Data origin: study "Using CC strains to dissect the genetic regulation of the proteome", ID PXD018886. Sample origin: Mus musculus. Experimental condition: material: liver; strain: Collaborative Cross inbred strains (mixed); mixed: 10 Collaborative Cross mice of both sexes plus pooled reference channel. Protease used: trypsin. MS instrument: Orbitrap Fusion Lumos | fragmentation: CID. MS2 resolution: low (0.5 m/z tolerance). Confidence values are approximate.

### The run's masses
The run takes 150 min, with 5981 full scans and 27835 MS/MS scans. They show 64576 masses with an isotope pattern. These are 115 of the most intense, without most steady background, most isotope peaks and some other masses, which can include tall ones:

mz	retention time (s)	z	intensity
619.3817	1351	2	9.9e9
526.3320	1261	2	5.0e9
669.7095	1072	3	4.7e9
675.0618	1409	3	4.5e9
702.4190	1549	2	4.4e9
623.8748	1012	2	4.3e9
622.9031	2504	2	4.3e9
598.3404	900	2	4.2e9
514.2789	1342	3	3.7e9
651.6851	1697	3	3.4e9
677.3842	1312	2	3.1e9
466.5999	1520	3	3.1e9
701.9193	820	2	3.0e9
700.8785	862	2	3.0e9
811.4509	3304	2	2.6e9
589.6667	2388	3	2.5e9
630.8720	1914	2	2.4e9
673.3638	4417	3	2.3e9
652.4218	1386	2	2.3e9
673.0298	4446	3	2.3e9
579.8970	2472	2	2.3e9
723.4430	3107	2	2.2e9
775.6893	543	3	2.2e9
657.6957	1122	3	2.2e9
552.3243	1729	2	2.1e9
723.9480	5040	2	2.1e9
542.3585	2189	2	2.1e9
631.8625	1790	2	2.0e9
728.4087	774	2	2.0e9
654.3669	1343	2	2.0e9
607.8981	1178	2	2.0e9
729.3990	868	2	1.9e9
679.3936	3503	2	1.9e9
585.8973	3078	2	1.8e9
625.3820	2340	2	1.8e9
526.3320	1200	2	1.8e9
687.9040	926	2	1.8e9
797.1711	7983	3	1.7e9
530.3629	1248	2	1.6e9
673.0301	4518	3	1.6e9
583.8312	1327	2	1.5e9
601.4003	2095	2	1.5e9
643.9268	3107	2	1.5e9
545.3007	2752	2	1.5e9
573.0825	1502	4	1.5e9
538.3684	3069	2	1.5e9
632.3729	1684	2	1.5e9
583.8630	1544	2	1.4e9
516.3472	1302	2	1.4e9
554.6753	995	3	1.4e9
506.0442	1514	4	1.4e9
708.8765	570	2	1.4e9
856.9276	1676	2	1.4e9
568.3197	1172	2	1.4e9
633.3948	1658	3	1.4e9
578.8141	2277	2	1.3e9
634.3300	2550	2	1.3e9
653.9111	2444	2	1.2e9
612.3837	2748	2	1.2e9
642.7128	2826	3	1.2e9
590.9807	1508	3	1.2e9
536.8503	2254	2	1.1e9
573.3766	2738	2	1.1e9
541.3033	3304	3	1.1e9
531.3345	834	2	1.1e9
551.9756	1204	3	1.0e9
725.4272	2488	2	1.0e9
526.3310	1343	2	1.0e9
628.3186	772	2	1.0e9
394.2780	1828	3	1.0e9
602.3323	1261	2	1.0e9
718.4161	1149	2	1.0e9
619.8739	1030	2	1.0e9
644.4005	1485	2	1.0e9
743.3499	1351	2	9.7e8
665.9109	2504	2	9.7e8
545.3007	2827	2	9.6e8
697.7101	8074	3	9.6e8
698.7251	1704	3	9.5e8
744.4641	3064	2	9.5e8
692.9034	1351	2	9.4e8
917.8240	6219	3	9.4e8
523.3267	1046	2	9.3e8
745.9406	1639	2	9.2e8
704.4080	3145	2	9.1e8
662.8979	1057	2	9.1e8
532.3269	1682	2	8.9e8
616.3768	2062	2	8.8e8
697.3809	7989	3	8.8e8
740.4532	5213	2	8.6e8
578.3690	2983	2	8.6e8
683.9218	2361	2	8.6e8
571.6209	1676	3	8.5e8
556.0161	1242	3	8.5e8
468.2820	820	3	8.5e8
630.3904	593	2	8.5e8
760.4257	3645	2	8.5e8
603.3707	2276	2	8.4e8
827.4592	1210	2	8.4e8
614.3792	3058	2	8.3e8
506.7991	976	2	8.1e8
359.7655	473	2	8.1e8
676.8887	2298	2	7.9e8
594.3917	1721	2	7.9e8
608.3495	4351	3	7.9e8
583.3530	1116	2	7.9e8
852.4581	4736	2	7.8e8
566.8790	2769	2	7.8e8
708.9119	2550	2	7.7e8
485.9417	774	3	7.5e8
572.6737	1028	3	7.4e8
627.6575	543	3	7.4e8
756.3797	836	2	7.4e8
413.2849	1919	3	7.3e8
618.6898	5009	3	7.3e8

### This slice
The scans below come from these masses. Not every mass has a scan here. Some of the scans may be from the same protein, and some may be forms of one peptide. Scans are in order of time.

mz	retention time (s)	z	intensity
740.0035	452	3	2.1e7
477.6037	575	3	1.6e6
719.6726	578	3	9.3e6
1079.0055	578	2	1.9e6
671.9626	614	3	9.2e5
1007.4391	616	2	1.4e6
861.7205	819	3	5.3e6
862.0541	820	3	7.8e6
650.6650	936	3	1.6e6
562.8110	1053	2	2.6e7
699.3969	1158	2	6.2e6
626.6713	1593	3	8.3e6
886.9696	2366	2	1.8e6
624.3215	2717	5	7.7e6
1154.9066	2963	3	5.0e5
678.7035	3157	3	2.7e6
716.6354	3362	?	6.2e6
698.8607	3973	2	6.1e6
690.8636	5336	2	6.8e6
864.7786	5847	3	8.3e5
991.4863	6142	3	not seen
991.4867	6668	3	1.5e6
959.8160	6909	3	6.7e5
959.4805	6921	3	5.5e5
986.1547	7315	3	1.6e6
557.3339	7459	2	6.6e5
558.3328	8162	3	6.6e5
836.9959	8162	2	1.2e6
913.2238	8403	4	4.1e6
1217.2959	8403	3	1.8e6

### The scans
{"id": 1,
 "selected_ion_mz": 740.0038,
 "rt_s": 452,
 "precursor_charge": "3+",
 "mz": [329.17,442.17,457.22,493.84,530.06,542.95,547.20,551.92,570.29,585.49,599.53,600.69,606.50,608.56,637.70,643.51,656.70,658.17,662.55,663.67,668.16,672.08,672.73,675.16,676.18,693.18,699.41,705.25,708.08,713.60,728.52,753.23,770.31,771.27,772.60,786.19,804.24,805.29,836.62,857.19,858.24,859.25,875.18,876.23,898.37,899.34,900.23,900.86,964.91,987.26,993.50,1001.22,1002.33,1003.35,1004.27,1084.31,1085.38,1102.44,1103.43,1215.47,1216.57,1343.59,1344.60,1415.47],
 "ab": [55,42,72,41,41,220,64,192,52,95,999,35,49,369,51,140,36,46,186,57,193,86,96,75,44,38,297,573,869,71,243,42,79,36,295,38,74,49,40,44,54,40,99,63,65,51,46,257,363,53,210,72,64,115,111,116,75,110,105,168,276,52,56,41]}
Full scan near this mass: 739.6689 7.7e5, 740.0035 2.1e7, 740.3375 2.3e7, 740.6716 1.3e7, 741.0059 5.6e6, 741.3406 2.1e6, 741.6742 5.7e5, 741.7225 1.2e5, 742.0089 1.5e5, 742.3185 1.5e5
Best candidate: [+229.1629]-GPEEDDETIQAEQQQGQS
Chance of being right: 0.90
Also possible: none close
Protein: Evolutionarily conserved signaling intermediate in Toll pathway, mitochondrial (Ecsit, Q9QZH6)
Assignments: y5-17 = 530.06; y5 = 547.20; b8(2+) = 551.92; b9-18(2+) = 599.53; b9(2+) = 608.56; y6-17 = 658.17; b10(2+) = 672.73; y6 = 675.16; b11(2+) = 708.08; b12(2+) = 772.60; y7-18 = 786.19; y7 = 804.24; y7 isotope = 805.29; y8-17 = 858.24; y8 = 875.18; y8 isotope = 876.23; b14(2+) = 900.86; b15(2+) = 964.91; b7 = 1001.22; y9 = 1003.35; b8-18 = 1084.31; b8-18 isotope = 1085.38; b8 = 1102.44; b9 = 1215.47; b10 = 1343.59

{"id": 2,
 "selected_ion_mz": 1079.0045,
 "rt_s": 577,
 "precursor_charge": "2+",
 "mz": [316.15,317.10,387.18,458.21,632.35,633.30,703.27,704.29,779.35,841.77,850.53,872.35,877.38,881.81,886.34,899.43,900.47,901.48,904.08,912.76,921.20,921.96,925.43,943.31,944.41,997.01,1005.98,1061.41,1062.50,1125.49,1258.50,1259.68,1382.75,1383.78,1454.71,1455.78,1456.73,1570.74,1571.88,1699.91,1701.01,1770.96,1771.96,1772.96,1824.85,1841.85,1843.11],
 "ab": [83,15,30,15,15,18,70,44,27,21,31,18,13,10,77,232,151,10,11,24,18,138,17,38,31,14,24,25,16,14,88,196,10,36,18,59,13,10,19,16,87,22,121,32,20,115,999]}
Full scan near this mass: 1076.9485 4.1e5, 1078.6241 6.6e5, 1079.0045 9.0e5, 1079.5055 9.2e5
Best candidate: [+229.1629]-EAGSEPVPEQESTEAAPAE
Chance of being right: 0.99
Also possible: none close
Protein: Pre-mRNA 3'-end-processing factor FIP1 (Fip1l1, Q9D824)
Assignments: y3 = 316.15; y4 = 387.18; y5 = 458.21; b5 = 703.27; y9-18 = 886.34; b7 = 899.43; b7 isotope = 900.47; y12 = 1258.50; b11 = 1382.75; b13 = 1570.74; b15 = 1770.96; b16-17 = 1824.85; b16 = 1841.85

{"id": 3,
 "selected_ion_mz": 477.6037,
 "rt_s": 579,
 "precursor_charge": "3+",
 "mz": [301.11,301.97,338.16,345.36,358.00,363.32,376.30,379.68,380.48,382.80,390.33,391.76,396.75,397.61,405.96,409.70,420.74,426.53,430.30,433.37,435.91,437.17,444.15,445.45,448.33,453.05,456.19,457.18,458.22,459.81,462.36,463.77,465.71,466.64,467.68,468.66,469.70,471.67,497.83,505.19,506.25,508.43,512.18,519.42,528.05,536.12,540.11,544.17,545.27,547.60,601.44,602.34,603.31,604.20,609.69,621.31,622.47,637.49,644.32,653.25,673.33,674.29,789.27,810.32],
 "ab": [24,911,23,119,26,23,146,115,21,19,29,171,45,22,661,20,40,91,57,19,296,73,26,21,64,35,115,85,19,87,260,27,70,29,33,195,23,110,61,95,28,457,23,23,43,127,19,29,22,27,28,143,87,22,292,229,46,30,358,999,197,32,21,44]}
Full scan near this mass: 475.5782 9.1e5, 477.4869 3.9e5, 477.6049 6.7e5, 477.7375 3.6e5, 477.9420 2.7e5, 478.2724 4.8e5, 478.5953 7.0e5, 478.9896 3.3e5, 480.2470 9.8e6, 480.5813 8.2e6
Best candidate: [+229.1629]-QVSEHIAVYR
Chance of being right: 0.99
Also possible: none close
Protein: Selenoprotein P (Selenop, P70274)
Assignments: y2 = 338.16; y6(2+) = 379.68; b5(2+) = 405.96; y3 = 437.17; y7(2+) = 444.15; b6(2+) = 462.36; parent-18(3+) = 471.67; b7(2+) = 497.83; y4 = 508.43; y5 = 621.31; y5 isotope = 622.47; b4 = 673.33; b4 isotope = 674.29; b5 = 810.32

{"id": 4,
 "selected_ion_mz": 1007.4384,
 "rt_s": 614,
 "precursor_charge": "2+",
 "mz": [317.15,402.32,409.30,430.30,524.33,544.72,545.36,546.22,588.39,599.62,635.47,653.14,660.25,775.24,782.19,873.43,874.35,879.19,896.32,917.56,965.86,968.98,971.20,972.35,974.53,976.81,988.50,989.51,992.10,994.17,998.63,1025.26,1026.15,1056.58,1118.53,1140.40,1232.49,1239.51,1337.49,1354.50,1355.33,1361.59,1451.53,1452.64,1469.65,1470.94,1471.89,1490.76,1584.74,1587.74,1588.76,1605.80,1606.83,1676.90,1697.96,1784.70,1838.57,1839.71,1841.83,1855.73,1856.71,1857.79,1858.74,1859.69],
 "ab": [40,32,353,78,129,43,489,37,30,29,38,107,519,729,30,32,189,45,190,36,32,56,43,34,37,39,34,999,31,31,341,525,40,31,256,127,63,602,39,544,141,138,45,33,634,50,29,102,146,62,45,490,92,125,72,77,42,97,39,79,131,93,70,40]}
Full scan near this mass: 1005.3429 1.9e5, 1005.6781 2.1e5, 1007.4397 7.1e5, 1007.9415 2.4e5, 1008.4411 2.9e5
Best candidate: [+229.1629]-SIDDDVDENEEDAYR
Chance of being right: 0.99
Also possible: none close
Protein: Sorting nexin-29 (Snx29, Q9D3S3)
Assignments: b1 = 317.15; a2 = 402.32; y3 = 409.30; b2 = 430.30; y4 = 524.33; b3 = 545.36; b3 isotope = 546.22; y5 = 653.14; b4 = 660.25; b5 = 775.24; y6 = 782.19; b6 = 874.35; y7 = 896.32; b7 = 989.51; parent-18(2+) = 998.63; y8 = 1025.26; y8 isotope = 1026.15; b8 = 1118.53; y9 = 1140.40; b9 = 1232.49; y10 = 1239.51; y11-17 = 1337.49; y11 = 1354.50; y11 isotope = 1355.33; b10 = 1361.59; y12-18 = 1451.53; y12 = 1469.65; b11 = 1490.76; y13 = 1584.74; b12-18 = 1587.74; b12 = 1605.80; b12 isotope = 1606.83; b13 = 1676.90; b14 = 1839.71

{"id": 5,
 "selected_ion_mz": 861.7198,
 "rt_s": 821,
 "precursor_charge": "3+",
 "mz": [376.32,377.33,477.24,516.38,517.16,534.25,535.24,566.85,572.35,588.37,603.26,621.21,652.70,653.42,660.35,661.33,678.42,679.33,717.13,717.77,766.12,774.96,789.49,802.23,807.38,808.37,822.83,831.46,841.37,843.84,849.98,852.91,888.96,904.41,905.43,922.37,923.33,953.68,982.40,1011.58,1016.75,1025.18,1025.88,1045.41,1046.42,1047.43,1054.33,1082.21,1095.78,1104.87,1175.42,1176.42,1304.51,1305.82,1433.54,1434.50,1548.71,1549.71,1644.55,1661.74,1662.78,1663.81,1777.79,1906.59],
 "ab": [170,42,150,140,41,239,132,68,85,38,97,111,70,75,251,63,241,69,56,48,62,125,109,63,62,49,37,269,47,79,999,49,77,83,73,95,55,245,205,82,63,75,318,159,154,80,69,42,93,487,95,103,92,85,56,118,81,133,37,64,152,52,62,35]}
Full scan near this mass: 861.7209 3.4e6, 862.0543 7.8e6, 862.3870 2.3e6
Best candidate: [+229.1629]-DGGLDDDEEEEDLDEGSGTK[+229.1629]
Chance of being right: 0.99
Also possible: none close
Protein: General transcription factor 3C polypeptide 1 (Gtf3c1, Q8K284)
Assignments: y1 = 376.32; y1 isotope = 377.33; y2 = 477.24; y3 = 534.25; b4 = 572.35; y4-18 = 603.26; y4 = 621.21; b10(2+) = 652.70; y5-18 = 660.35; y5 = 678.42; y5 isotope = 679.33; b11(2+) = 717.13; b12(2+) = 774.96; b6 = 802.23; y6 = 807.38; b13(2+) = 831.46; b14(2+) = 888.96; y7-18 = 904.41; y7 = 922.37; y7 isotope = 923.33; b15(2+) = 953.68; b17(2+) = 1025.88; b18-18(2+) or b18-17(2+) = 1045.41; b19(2+) = 1104.87; b9 = 1175.42; b10 = 1304.51; b11 = 1433.54; b13 = 1661.74

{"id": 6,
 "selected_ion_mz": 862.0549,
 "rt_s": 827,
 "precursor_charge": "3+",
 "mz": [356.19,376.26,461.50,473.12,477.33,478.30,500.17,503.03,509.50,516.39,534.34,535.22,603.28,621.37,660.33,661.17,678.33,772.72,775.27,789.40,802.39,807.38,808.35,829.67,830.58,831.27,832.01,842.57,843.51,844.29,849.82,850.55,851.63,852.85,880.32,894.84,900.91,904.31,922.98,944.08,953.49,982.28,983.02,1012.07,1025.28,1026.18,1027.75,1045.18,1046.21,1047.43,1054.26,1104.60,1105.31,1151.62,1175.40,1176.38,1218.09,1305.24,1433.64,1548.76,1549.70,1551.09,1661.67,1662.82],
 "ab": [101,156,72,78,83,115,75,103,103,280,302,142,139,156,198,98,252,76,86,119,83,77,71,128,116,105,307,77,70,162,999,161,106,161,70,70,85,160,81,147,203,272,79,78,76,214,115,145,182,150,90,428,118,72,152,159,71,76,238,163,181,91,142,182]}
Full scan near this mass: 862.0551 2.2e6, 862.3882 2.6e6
Best candidate: [+229.1629]-DGGLDDDEEEEDLDEGSGTK[+229.1629] with an M+1 precursor
Chance of being right: 0.99
Also possible: none close
Protein: General transcription factor 3C polypeptide 1 (Gtf3c1, Q8K284)
Assignments: y1 = 376.26; y2 = 477.33; y3-18 = 516.39; y3 = 534.34; y3 isotope = 535.22; y4-18 = 603.28; y4 = 621.37; y5-18 = 660.33; y5-18 isotope = 661.17; y5 = 678.33; b12(2+) = 775.27; y6-18 = 789.40; b6 = 802.39; y6 = 807.38; b13(2+) = 831.27; b15(2+) = 953.49; b16(2+) = 982.28; b17(2+) = 1025.28; b18-18(2+) = 1045.18; b18(2+) or y17-18(2+) = 1054.26; b19(2+) = 1104.60; b9 = 1175.40; b11 = 1433.64; b12 = 1548.76; b12 isotope = 1549.70; b13 = 1661.67; b13 isotope = 1662.82

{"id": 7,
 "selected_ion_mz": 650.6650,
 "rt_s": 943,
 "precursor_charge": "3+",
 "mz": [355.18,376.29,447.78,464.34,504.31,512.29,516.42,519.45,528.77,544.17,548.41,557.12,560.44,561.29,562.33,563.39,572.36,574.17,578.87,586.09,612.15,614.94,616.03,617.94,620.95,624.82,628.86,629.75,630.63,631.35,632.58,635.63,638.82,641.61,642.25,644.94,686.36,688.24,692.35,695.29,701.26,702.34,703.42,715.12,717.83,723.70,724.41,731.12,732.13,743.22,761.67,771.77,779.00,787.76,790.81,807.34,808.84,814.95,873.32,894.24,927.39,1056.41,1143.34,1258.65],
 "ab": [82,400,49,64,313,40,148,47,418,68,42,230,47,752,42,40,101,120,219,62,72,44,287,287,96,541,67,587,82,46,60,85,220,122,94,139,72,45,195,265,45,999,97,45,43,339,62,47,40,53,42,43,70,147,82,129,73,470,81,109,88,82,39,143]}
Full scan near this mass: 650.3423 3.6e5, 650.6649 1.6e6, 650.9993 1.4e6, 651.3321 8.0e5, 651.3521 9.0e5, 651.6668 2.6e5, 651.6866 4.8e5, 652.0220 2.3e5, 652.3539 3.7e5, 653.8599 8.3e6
Best candidate: [+229.1629]-ASQWPQESDMGQK[+229.1629]
Chance of being right: 0.99
Also possible: none close
Protein: SUN domain-containing protein 1 (Sun1, Q9D666)
Assignments: y1 = 376.29; y6(2+) = 447.78; b6(2+) = 464.34; y2 = 504.31; y7(2+) = 512.29; b7(2+) = 528.77; y3 = 561.29; y3 isotope = 562.33; b8(2+) = 572.36; b9-18(2+) = 620.95; y9(2+) = 624.82; b9(2+) = 629.75; parent-18(3+) = 644.94; b10-18(2+) = 686.36; y4 = 692.35; b10(2+) = 695.29; b4 = 702.34; b4 isotope = 703.42; y10(2+) = 717.83; b11(2+) = 723.70; b12-18(2+) = 779.00; b12(2+) = 787.76; y5 = 807.34; b6 = 927.39; b7 = 1056.41; b9 = 1258.65

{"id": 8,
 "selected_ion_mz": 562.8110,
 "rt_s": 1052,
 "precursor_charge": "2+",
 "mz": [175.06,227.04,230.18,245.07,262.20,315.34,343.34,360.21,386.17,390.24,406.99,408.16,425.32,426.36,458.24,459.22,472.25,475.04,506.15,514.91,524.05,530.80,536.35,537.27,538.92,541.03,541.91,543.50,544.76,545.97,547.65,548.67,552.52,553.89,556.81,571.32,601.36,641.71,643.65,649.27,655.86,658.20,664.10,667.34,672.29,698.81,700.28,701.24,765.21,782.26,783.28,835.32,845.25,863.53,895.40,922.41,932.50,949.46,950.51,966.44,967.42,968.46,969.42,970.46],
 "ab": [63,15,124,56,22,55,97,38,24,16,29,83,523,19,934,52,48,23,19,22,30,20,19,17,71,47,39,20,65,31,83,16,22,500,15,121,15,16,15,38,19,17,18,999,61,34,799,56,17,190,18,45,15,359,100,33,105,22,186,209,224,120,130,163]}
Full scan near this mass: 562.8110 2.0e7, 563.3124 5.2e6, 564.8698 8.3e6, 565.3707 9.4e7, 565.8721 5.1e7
Best candidate: [+229.1629]-LDLEYSR
Chance of being right: 0.99
Also possible: none close
Protein: Evolutionarily conserved signaling intermediate in Toll pathway, mitochondrial (Ecsit, Q9QZH6)
Assignments: y1 = 175.06; y2-17 = 245.07; y2 = 262.20; a1 = 315.34; b1 = 343.34; y3-17 = 408.16; y3 = 425.32; y3 isotope = 426.36; b2 = 458.24; b2 isotope = 459.22; a3 = 543.50; parent-18(2+) = 553.89; b3 = 571.32; y5-18 = 649.27; y5 = 667.34; a4 = 672.29; b4 = 700.28; b4 isotope = 701.24; y6 = 782.26; y6 isotope = 783.28; b5 = 863.53; a6 = 922.41; b6-18 = 932.50; b6 = 950.51

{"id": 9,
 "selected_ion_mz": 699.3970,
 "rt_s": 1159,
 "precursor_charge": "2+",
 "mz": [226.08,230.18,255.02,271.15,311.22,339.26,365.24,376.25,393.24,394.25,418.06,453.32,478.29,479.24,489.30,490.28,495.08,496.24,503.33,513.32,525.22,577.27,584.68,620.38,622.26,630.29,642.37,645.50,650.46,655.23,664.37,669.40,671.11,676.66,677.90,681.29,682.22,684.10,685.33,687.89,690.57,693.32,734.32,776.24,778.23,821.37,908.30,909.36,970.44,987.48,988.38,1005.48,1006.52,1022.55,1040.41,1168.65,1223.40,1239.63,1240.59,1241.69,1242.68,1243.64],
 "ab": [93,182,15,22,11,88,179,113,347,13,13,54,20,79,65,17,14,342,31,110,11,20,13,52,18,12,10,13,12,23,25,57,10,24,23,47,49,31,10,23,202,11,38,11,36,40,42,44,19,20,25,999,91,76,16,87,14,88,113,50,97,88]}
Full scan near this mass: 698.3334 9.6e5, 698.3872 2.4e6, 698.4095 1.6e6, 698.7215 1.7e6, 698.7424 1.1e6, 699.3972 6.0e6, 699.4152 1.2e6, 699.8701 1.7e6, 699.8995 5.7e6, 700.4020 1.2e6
Best candidate: [+229.1629]-YPSSNMLK[+229.1629]
Chance of being right: 0.99
Also possible: none close
Protein: Prospero homeobox protein 1 (Prox1, P48437)
Assignments: a1 = 365.24; y1 = 376.25; b1 = 393.24; b1 isotope = 394.25; y2 = 489.30; y7(2+) = 503.33; y3 = 620.38; b4 = 664.37; parent-18(2+) = 690.57; y4 = 734.32; b5 = 778.23; y5 = 821.37; b6 = 909.36; y7-18 = 987.48; y7 = 1005.48; y7 isotope = 1006.52; b7 = 1022.55

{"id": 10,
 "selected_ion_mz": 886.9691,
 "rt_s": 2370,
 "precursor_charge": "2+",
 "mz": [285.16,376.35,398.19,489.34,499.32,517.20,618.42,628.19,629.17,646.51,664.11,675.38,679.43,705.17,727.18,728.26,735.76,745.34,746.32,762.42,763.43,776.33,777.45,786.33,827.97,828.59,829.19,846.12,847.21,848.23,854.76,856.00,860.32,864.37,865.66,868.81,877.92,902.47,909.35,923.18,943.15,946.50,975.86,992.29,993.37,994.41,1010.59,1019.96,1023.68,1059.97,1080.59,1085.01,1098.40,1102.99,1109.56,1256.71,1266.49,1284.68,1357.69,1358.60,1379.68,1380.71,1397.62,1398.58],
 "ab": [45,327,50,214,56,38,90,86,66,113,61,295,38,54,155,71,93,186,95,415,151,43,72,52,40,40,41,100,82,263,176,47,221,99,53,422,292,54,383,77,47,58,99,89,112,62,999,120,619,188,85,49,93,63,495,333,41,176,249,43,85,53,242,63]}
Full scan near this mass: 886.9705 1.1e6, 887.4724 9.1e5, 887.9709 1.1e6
Best candidate: NSTLTFVTM[+15.9949]SGELK[+229.1629]
Chance of being right: 0.99
Also possible: none close
Protein: Phenazine biosynthesis-like domain-containing protein 2 (Pbld2, Q9CXN7) (or a close relative)
Assignments: b3-18 = 285.16; y1 = 376.35; b4-18 = 398.19; y2 = 489.34; b5-18 = 499.32; b5 = 517.20; y3 = 618.42; y4 = 675.38; y10(2+) = 679.43; b7-18 = 745.34; y5 = 762.42; y12-18(2+) = 777.45; y12(2+) = 786.33; b8 = 864.37; parent-18(2+) = 877.92; y6 = 909.35; b9-18 = 993.37; y7 = 1010.59; b10 = 1098.40; y8 = 1109.56; y9 = 1256.71; b12-18 = 1266.49; b12 = 1284.68; y10 = 1357.69; y10 isotope = 1358.60; b13-18 = 1379.68; b13 = 1397.62; b13 isotope = 1398.58

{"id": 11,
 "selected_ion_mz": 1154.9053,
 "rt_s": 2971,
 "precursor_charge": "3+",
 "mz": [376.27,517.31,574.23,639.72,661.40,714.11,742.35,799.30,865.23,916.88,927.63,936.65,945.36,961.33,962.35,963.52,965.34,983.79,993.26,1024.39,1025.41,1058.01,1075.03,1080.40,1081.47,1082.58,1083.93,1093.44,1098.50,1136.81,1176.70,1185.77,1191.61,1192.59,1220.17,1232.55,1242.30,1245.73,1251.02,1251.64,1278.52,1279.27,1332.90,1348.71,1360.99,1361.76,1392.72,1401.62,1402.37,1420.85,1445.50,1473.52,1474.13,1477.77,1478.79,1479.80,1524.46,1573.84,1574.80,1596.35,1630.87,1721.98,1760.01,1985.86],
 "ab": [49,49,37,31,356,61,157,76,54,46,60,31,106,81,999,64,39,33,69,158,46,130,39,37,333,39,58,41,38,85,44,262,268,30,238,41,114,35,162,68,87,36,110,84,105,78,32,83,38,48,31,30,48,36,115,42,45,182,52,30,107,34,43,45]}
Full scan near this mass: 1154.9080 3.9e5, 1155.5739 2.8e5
Best candidate: [+229.1629]-GETGPAGPQGPP[+15.9949]GPQGPSGLSIQGMPGM[+15.9949]P[+15.9949]GDK[+229.1629]
Chance of being right: 0.65
Also possible: [+229.1629]-GETGPAGPQGP[+15.9949]PGPQGPSGLSIQGMPGM[+15.9949]P[+15.9949]GDK[+229.1629] (0.05); another sequence or form (0.30)
Localization is not certain.
Protein: Collagen alpha-1(XIV) chain (Col14a1, Q80X19), if the peptide is right
Assignments, assuming the first: y1 = 376.27; b3 = 517.31; b4 = 574.23; y10(2+) = 639.72; y4 = 661.40; b6 = 742.35; b7 = 799.30; y6 = 865.23; y16(2+) = 916.88; b19-18(2+) = 927.63; y17(2+) or y7-17 = 945.36; y7 = 962.35; y7 isotope = 963.52; b20(2+) = 993.26; b9 = 1024.39; b9 isotope = 1025.41; y19(2+) = 1058.01; b10 = 1081.47; b10 isotope = 1082.58; y8 = 1093.44; b24-18(2+) = 1176.70; b24(2+) = 1185.77; y22(2+) = 1191.61; y23(2+) = 1220.17; b25-18(2+) = 1242.30; b25(2+) = 1251.02; y10 = 1278.52; y25(2+) = 1332.90; b13 = 1348.71; y26(2+) = 1360.99; b28-18(2+) = 1392.72; b28(2+) = 1401.62; b30-18(2+) = 1477.77; y12 = 1478.79; y12 isotope = 1479.80; y30(2+) = 1524.46; b15 = 1573.84; b16 or y14-18 = 1630.87

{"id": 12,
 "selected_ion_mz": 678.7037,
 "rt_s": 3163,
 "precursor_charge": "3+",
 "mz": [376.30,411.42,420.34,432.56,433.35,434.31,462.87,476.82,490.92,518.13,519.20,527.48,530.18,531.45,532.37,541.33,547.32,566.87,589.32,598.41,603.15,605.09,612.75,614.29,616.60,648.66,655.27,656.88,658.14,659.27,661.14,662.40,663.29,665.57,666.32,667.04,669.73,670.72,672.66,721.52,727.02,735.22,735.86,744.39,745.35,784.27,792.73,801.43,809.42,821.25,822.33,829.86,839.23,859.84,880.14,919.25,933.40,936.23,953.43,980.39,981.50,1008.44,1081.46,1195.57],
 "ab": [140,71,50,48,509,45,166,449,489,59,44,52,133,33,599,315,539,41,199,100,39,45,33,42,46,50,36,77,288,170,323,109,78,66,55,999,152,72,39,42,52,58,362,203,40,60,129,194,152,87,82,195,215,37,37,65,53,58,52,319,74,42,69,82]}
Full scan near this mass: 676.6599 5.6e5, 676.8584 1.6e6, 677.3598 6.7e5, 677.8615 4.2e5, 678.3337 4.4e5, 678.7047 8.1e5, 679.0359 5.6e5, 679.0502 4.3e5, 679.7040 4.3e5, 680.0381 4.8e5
Best candidate: no reliable match

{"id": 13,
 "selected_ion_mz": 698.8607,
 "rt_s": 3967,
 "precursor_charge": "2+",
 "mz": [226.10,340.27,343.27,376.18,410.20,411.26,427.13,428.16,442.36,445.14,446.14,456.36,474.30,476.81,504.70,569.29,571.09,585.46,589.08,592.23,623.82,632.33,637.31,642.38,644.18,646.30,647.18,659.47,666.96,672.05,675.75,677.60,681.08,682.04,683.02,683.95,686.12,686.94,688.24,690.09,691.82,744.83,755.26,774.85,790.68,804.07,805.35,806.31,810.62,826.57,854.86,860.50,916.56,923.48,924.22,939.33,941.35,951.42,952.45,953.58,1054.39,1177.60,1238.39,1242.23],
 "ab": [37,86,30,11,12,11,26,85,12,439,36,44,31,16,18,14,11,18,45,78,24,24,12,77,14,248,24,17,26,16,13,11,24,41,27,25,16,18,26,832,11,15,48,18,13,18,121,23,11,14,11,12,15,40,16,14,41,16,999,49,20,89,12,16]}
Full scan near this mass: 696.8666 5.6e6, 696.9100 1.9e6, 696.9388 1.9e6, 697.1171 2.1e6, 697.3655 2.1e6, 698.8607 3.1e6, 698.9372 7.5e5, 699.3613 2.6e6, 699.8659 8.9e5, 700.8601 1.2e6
Best candidate: [+229.1629]-LLWYM[+15.9949]PQNS
Chance of being right: 0.99
Also possible: none close
Protein: Dimethylaniline monooxygenase [N-oxide-forming] 4 (Fmo4, Q8VHG0)
Assignments: b1 = 343.27; y4-18 = 427.13; y4-17 = 428.16; y4 = 445.14; y4 isotope = 446.14; b2 = 456.36; y5 = 592.23; b3 = 642.38; parent-18(2+) = 690.09; y6 = 755.26; b4 = 805.35; b4 isotope = 806.31; y7-18 = 923.48; y7 = 941.35; b5 = 952.45; b5 isotope = 953.58; y8 = 1054.39; b7 = 1177.60

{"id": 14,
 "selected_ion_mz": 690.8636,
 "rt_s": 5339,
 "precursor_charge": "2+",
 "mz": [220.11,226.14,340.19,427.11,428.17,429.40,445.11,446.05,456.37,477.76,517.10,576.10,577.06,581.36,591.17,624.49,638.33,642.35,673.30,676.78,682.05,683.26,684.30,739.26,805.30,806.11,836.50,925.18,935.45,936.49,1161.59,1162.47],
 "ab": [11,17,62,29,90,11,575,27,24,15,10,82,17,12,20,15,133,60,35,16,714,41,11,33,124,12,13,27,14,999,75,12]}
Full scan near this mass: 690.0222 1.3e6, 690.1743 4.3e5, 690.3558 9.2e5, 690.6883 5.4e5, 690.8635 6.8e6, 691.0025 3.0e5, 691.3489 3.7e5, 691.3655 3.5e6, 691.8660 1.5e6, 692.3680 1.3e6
Relative to scan 13, this peptide measures about 15.99 Da lighter. Recurring here: that scan's b2, b3, b4 and y4. Shifted by that mass: scan 13's b5 to 936.49, b7 to 1161.59, y5 to 576.10, y6 to 739.26.
Best candidate: [+229.1629]-LLWYMPQNS
Chance of being right: 0.99
Also possible: none close
Protein: Dimethylaniline monooxygenase [N-oxide-forming] 4 (Fmo4, Q8VHG0)
Assignments: y2 = 220.11; y4-18 = 427.11; a2 or y4-17 = 428.17; y4 = 445.11; y4 isotope = 446.05; b2 = 456.37; y5 = 576.10; y5 isotope = 577.06; b3 = 642.35; parent-18(2+) = 682.05; y6 = 739.26; b4 = 805.30; b4 isotope = 806.11; b5 = 936.49; b7 = 1161.59; b7 isotope = 1162.47

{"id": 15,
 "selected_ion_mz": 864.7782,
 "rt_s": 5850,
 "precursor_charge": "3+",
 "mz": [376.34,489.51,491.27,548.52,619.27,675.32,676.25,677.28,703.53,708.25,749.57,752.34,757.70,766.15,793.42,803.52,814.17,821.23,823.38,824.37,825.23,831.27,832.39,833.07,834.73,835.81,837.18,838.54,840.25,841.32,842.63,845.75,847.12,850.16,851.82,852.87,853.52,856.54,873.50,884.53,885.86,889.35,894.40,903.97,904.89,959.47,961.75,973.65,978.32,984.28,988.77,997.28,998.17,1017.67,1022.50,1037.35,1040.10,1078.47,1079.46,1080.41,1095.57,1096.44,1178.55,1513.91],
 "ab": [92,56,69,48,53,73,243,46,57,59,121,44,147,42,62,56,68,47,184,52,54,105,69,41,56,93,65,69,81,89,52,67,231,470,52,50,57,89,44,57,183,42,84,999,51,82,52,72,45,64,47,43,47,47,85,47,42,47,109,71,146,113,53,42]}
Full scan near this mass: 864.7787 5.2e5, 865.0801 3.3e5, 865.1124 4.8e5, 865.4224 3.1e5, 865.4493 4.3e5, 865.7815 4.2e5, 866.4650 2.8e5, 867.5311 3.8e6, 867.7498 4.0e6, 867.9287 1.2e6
Best candidate: [+229.1629]-M[+15.9949]NLASSFVN[+0.9840]GFVNAAFGQDK[+229.1629]
Chance of being right: 0.98
Also possible: none close
Protein: 26S proteasome non-ATPase regulatory subunit 2 (Psmd2, Q8VDM4)
Assignments: y1 = 376.34; y3 = 619.27; b4 = 675.32; y4 = 676.25; y4 isotope = 677.28; y12(2+) = 749.57; b12(2+) = 757.70; y5 = 823.38; y5 isotope = 824.37; b6-18 = 831.27; b14-18(2+) or b14-17(2+) = 841.32; b14(2+) = 850.16; b15(2+) = 885.86; y6 = 894.40; y16(2+) = 959.47; b8-17 = 1078.47; y8 = 1079.46; y8 isotope = 1080.41; b8 = 1095.57; b8 isotope = 1096.44; y9 = 1178.55

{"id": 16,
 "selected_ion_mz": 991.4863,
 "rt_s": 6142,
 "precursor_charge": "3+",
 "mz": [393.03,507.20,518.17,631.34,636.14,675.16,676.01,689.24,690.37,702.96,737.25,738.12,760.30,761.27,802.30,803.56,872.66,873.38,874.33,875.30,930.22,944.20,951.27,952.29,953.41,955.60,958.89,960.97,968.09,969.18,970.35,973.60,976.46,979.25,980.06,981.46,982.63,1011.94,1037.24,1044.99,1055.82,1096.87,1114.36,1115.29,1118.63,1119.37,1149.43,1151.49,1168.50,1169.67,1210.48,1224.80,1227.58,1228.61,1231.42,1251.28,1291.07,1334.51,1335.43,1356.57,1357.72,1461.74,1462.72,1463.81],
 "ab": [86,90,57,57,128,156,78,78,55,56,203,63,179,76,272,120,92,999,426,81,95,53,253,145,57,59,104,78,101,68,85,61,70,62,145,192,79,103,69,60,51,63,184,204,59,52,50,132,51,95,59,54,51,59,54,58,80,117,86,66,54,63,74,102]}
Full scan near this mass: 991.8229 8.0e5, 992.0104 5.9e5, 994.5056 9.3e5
Best candidate: [+229.1629]-GAETTLALPM[+15.9949]ASDLELYDVTENSMR
Chance of being right: 0.90
Also possible: none close
Protein: Collagen alpha-1(XIV) chain (Col14a1, Q80X19)
Assignments: y3 = 393.03; y4 = 507.20; y5 = 636.14; b5 = 689.24; y6 = 737.25; y6 isotope = 738.12; b6 = 802.30; b7 or b15(2+) = 873.38; b16(2+) = 930.22; y8 = 951.27; y8 isotope = 952.29; b17(2+) = 1011.94; y9 = 1114.36; b19(2+) = 1118.63; y10-17 = 1210.48; y10 = 1227.58; b22(2+) = 1291.07; b23(2+) or y24-18(2+) = 1334.51; y11 = 1356.57; y11 isotope = 1357.72

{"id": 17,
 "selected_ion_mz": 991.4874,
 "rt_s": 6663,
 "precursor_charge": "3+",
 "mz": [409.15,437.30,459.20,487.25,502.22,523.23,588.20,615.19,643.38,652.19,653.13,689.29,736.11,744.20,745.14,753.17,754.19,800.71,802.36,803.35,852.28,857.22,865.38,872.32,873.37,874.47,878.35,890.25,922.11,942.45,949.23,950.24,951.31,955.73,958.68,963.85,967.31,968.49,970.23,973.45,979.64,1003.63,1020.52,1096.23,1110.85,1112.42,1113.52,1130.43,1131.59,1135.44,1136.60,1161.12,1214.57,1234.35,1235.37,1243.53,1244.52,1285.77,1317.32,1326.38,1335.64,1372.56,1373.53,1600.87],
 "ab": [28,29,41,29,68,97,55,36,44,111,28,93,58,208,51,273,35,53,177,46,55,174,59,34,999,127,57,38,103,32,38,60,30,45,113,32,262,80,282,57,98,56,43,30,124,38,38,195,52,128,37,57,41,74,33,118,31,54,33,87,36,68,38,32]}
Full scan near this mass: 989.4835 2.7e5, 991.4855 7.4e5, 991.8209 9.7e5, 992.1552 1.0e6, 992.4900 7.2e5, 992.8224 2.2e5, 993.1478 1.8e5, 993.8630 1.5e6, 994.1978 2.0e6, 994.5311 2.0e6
Best candidate: [+229.1629]-GAETTLALPMASDLELYDVTENSM[+15.9949]R
Chance of being right: 0.99
Also possible: none close
Protein: Collagen alpha-1(XIV) chain (Col14a1, Q80X19)
Assignments: y3 = 409.15; a3 = 459.20; b3 = 487.25; y4 = 523.23; b4 = 588.20; y5 = 652.19; y5 isotope = 653.13; b5 = 689.29; b13(2+) = 744.20; y6 = 753.17; y6 isotope = 754.19; b6 = 802.36; b6 isotope = 803.35; y7 = 852.28; b15(2+) = 865.38; b7 = 873.37; b7 isotope = 874.47; b16(2+) = 922.11; y8-18 = 949.23; y8 = 967.31; b17(2+) = 1003.63; b19(2+) = 1110.85; y9-18 = 1112.42; y9 = 1130.43; y9 isotope = 1131.59; b20(2+) = 1161.12; b10 = 1214.57; y10 = 1243.53; y10 isotope = 1244.52; b11 = 1285.77; b23(2+) = 1326.38; b14 = 1600.87

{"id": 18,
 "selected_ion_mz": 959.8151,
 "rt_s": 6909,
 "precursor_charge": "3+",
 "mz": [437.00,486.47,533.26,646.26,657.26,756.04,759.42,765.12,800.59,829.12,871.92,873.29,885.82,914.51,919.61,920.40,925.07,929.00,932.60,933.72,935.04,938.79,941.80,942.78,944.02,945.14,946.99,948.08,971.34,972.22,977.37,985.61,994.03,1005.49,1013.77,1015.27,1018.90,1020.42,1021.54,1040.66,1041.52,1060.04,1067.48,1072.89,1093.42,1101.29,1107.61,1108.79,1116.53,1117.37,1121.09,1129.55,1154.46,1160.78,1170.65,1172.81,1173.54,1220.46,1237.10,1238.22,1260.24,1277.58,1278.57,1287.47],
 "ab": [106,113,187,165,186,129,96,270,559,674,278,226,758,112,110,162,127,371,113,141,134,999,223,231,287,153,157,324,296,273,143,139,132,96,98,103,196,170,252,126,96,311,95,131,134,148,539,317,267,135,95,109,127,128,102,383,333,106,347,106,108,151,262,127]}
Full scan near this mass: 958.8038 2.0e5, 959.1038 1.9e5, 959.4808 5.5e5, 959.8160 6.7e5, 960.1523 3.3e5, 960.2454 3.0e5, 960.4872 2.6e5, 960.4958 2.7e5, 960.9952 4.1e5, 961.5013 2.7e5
Best candidate: [+229.1629]-C[+57.0215]MDHVVPMISEAGLSFNLIQTER with an M+1 precursor
Chance of being right: 0.95
Also possible: none close
Protein: Sphingosine kinase 2 (Sphk2, Q9JIA7)
Assignments: y4 = 533.26; y5 = 646.26; y6 = 759.42; b11(2+) = 765.12; b12(2+) = 800.59; b13(2+) = 829.12; y7 = 873.29; b14(2+) = 885.82; b15(2+) = 929.00; b6 = 971.34; y8 = 1020.42; y9 = 1107.61; y9 isotope = 1108.79; y20(2+) = 1121.09; b19(2+) = 1172.81; y10 = 1220.46; b20(2+) = 1237.10; y11 = 1277.58

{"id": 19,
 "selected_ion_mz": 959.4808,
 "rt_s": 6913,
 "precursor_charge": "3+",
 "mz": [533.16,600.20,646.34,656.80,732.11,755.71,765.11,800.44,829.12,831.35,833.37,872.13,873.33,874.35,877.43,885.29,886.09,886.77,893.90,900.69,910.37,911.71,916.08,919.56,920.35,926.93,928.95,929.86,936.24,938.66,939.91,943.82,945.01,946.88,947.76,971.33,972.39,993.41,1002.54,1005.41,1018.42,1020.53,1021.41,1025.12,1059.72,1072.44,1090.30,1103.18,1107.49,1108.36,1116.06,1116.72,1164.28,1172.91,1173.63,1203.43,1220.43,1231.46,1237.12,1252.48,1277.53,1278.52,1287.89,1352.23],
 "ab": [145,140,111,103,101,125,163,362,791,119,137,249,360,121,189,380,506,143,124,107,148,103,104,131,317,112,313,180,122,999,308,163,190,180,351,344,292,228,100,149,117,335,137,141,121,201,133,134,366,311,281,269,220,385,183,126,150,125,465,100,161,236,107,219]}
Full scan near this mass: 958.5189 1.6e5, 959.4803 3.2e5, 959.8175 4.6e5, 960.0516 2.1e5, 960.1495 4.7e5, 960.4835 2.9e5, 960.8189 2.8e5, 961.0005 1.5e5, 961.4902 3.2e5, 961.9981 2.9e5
Best candidate: [+229.1629]-C[+57.0215]MDHVVPMISEAGLSFNLIQTER
Chance of being right: 0.99
Also possible: none close
Protein: Sphingosine kinase 2 (Sphk2, Q9JIA7)
Assignments: y4 = 533.16; b8(2+) = 600.20; y5 = 646.34; b9(2+) = 656.80; b11-18(2+) = 755.71; b12(2+) = 800.44; b13(2+) = 829.12; y7 = 873.33; y7 isotope = 874.35; b14(2+) = 885.29; b15(2+) = 928.95; b6 = 971.33; b16-18(2+) = 993.41; b16(2+) = 1002.54; y8 = 1020.53; y8 isotope = 1021.41; b17(2+) = 1059.72; y9 = 1107.49; y9 isotope = 1108.36; b18(2+) = 1116.06; b19(2+) = 1172.91; y10 = 1220.43; y11 = 1277.53

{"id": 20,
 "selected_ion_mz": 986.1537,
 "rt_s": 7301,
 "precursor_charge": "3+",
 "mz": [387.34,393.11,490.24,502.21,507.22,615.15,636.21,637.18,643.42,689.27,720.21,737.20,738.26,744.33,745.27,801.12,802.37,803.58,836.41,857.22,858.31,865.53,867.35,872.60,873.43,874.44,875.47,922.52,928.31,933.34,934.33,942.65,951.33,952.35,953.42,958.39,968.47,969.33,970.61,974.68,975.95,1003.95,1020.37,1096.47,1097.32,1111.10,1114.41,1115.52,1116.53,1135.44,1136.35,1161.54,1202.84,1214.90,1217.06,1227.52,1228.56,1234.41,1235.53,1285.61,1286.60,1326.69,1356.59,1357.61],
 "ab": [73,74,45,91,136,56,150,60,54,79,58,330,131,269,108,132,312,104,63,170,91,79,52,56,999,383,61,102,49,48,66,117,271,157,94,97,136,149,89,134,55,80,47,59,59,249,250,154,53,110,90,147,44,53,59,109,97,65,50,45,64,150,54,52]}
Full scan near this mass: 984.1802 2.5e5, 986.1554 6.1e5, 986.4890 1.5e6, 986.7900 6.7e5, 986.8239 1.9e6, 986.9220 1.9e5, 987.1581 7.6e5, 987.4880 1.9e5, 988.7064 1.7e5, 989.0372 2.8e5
Against scan 16, this peptide measures about 16.00 Da lighter. The peaks in common include that scan's y3, y4, y5, y6, y8, y9, y10 and y11. Shifted by that mass, divided by the ion's charge: scan 16's b17(2+) to 1003.95.
Best candidate: [+229.1629]-GAETTLALPMASDLELYDVTENSMR
Chance of being right: 0.99
Also possible: none close
Protein: Collagen alpha-1(XIV) chain (Col14a1, Q80X19)
Assignments: y3 = 393.11; y4-17 = 490.24; y4 = 507.22; y5 = 636.21; y5 isotope = 637.18; b5 = 689.27; y6-17 = 720.21; y6 = 737.20; y6 isotope = 738.26; b13(2+) = 744.33; b14(2+) = 801.12; b6 = 802.37; b15(2+) = 865.53; b7 = 873.43; b7 isotope = 874.44; y16-18(2+) = 928.31; y8-18 = 933.34; y8-17 = 934.33; y8 = 951.33; y8 isotope = 952.35; b8-18 = 968.47; b17(2+) = 1003.95; y9-18 = 1096.47; y9 = 1114.41; y9 isotope = 1115.52; b20(2+) = 1161.54; y10 = 1227.52; y10 isotope = 1228.56; b11 = 1285.61; y11 = 1356.59; y11 isotope = 1357.61

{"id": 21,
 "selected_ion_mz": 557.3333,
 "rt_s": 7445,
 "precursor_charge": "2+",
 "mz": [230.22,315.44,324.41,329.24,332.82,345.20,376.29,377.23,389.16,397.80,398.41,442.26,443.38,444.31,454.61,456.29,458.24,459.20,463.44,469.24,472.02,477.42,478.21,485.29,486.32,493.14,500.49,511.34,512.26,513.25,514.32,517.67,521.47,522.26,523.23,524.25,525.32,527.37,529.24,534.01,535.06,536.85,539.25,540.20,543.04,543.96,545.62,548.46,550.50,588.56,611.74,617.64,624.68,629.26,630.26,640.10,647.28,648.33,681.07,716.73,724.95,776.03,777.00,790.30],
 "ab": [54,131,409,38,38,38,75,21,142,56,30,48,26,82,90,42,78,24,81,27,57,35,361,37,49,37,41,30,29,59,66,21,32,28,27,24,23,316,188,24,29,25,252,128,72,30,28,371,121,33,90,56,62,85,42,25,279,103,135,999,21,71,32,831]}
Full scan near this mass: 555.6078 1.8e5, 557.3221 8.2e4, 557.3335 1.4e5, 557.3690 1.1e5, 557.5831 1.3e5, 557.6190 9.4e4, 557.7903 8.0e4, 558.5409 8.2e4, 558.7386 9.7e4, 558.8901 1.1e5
Best candidate: none found

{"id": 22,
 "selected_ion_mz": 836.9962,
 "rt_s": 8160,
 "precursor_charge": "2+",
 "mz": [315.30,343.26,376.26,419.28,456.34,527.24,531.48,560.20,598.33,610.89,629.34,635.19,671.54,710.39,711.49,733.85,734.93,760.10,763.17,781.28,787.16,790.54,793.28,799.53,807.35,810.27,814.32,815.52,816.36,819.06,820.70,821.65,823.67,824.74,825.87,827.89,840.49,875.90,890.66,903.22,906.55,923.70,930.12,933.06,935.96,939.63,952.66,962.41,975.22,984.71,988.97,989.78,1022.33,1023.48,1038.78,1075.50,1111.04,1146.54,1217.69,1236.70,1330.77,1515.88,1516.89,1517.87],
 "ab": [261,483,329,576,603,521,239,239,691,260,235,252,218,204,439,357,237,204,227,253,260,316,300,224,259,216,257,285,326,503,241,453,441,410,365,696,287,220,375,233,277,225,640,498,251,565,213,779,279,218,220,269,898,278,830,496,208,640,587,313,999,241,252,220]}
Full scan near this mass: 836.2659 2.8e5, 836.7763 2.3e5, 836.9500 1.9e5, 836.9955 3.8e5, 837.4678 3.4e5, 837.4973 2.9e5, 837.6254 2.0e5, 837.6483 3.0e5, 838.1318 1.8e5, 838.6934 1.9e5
Best candidate: [+229.1629]-ILAALEVVSEPFR
Chance of being right: 0.99
Also possible: none close
Protein: 26S proteasome non-ATPase regulatory subunit 2 (Psmd2, Q8VDM4)
Assignments: a1 = 315.30; b1 = 343.26; y3 = 419.28; b2 = 456.34; b3 = 527.24; b4 = 598.33; y5 = 635.19; b5 = 711.49; y7-18 = 815.52; parent-18(2+) = 827.89; b6 = 840.49; b7 = 939.63; y8 = 962.41; b8 = 1038.78; y9 = 1075.50; y10 = 1146.54; y11 = 1217.69; b10-18 = 1236.70; y12 = 1330.77

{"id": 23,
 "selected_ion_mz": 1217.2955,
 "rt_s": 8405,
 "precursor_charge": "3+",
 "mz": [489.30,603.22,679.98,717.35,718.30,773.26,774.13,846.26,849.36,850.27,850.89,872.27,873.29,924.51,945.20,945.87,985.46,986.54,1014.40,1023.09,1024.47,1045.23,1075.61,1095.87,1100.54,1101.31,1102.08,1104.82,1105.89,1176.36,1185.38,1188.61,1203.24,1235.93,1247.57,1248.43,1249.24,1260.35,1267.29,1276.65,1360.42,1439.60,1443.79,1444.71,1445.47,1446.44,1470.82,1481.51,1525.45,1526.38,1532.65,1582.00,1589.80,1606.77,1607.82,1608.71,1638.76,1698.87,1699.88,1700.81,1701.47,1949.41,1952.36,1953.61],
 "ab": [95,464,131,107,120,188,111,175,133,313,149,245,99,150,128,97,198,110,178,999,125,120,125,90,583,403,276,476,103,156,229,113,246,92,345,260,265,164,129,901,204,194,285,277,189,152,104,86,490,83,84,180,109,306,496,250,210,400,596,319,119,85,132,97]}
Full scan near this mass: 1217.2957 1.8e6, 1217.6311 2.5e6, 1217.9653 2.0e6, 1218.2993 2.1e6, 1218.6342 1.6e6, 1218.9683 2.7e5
Best candidate: [+229.1629]-EEDGIVLDFPVYPTFPQDFHEVEDLIK[+229.1629]
Chance of being right: 0.99
Also possible: none close
Protein: Phenazine biosynthesis-like domain-containing protein 2 (Pbld2, Q9CXN7)
Assignments: y2 = 489.30; b3 = 603.22; y9(2+) = 679.98; y4 = 717.35; b5 = 773.26; b5 isotope = 774.13; y19(3+) = 850.89; b6 = 872.27; b6 isotope = 873.29; b7 = 985.46; b7 isotope = 986.54; b8 = 1100.54; b9 = 1247.57; b9 isotope = 1248.43; y22(2+) = 1439.60; b11 = 1443.79; b11 isotope = 1444.71; y25(2+) = 1582.00; b12 = 1606.77; y12 = 1698.87

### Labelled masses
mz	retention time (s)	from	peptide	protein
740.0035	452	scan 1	[+229.1629]-GPEEDDETIQAEQQQGQS	Ecsit
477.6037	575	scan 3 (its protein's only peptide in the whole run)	[+229.1629]-QVSEHIAVYR	Selenop (rests on one peptide)
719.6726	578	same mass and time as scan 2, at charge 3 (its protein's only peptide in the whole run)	[+229.1629]-EAGSEPVPEQESTEAAPAE	Fip1l1 (rests on one peptide)
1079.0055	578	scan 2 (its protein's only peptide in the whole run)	[+229.1629]-EAGSEPVPEQESTEAAPAE	Fip1l1 (rests on one peptide)
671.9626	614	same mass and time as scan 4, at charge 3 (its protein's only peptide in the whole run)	[+229.1629]-SIDDDVDENEEDAYR	Snx29 (rests on one peptide)
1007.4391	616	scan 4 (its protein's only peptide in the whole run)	[+229.1629]-SIDDDVDENEEDAYR	Snx29 (rests on one peptide)
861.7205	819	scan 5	[+229.1629]-DGGLDDDEEEEDLDEGSGTK[+229.1629]	Gtf3c1
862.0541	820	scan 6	[+229.1629]-DGGLDDDEEEEDLDEGSGTK[+229.1629] with an M+1 precursor	Gtf3c1
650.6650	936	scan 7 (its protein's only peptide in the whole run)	[+229.1629]-ASQWPQESDMGQK[+229.1629]	Sun1 (rests on one peptide)
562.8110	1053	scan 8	[+229.1629]-LDLEYSR	Ecsit
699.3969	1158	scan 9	[+229.1629]-YPSSNMLK[+229.1629]	Prox1
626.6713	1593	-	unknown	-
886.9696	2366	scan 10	NSTLTFVTM[+15.9949]SGELK[+229.1629]	Pbld2 (or a close relative)
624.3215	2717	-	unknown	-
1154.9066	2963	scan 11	[+229.1629]-GETGPAGPQGPP[+15.9949]GPQGPSGLSIQGMPGM[+15.9949]P[+15.9949]GDK[+229.1629] (uncertain)	Col14a1, if the peptide is right
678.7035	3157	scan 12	unknown	-
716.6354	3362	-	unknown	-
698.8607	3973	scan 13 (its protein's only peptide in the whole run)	[+229.1629]-LLWYM[+15.9949]PQNS	Fmo4 (rests on one peptide)
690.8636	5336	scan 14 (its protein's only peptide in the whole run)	[+229.1629]-LLWYMPQNS	Fmo4 (rests on one peptide)
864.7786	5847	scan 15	[+229.1629]-M[+15.9949]NLASSFVN[+0.9840]GFVNAAFGQDK[+229.1629]	Psmd2
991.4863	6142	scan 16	[+229.1629]-GAETTLALPM[+15.9949]ASDLELYDVTENSMR	Col14a1
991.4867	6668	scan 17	[+229.1629]-GAETTLALPMASDLELYDVTENSM[+15.9949]R	Col14a1
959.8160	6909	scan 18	[+229.1629]-C[+57.0215]MDHVVPMISEAGLSFNLIQTER with an M+1 precursor	Sphk2
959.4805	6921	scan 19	[+229.1629]-C[+57.0215]MDHVVPMISEAGLSFNLIQTER	Sphk2
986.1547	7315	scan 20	[+229.1629]-GAETTLALPMASDLELYDVTENSMR	Col14a1
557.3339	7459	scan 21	unknown	-
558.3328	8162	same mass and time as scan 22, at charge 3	[+229.1629]-ILAALEVVSEPFR	Psmd2
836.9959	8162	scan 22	[+229.1629]-ILAALEVVSEPFR	Psmd2
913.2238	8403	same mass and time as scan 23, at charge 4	[+229.1629]-EEDGIVLDFPVYPTFPQDFHEVEDLIK[+229.1629]	Pbld2
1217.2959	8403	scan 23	[+229.1629]-EEDGIVLDFPVYPTFPQDFHEVEDLIK[+229.1629]	Pbld2

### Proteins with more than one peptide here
- Scans 1 and 8: 2 peptides of Evolutionarily conserved signaling intermediate in Toll pathway, mitochondrial (Ecsit, Q9QZH6). These scans cover residues 332-338 and 418-435 of its 435 residues.
- Scans 10 and 23: 2 peptides of Phenazine biosynthesis-like domain-containing protein 2 (Pbld2, Q9CXN7). These scans cover residues 98-111 and 115-141 of its 288 residues. 1 of the peptides could also come from a close relative.
- Scans 15 and 22: 2 peptides of 26S proteasome non-ATPase regulatory subunit 2 (Psmd2, Q8VDM4). These scans cover residues 370-389 and 576-588 of its 908 residues.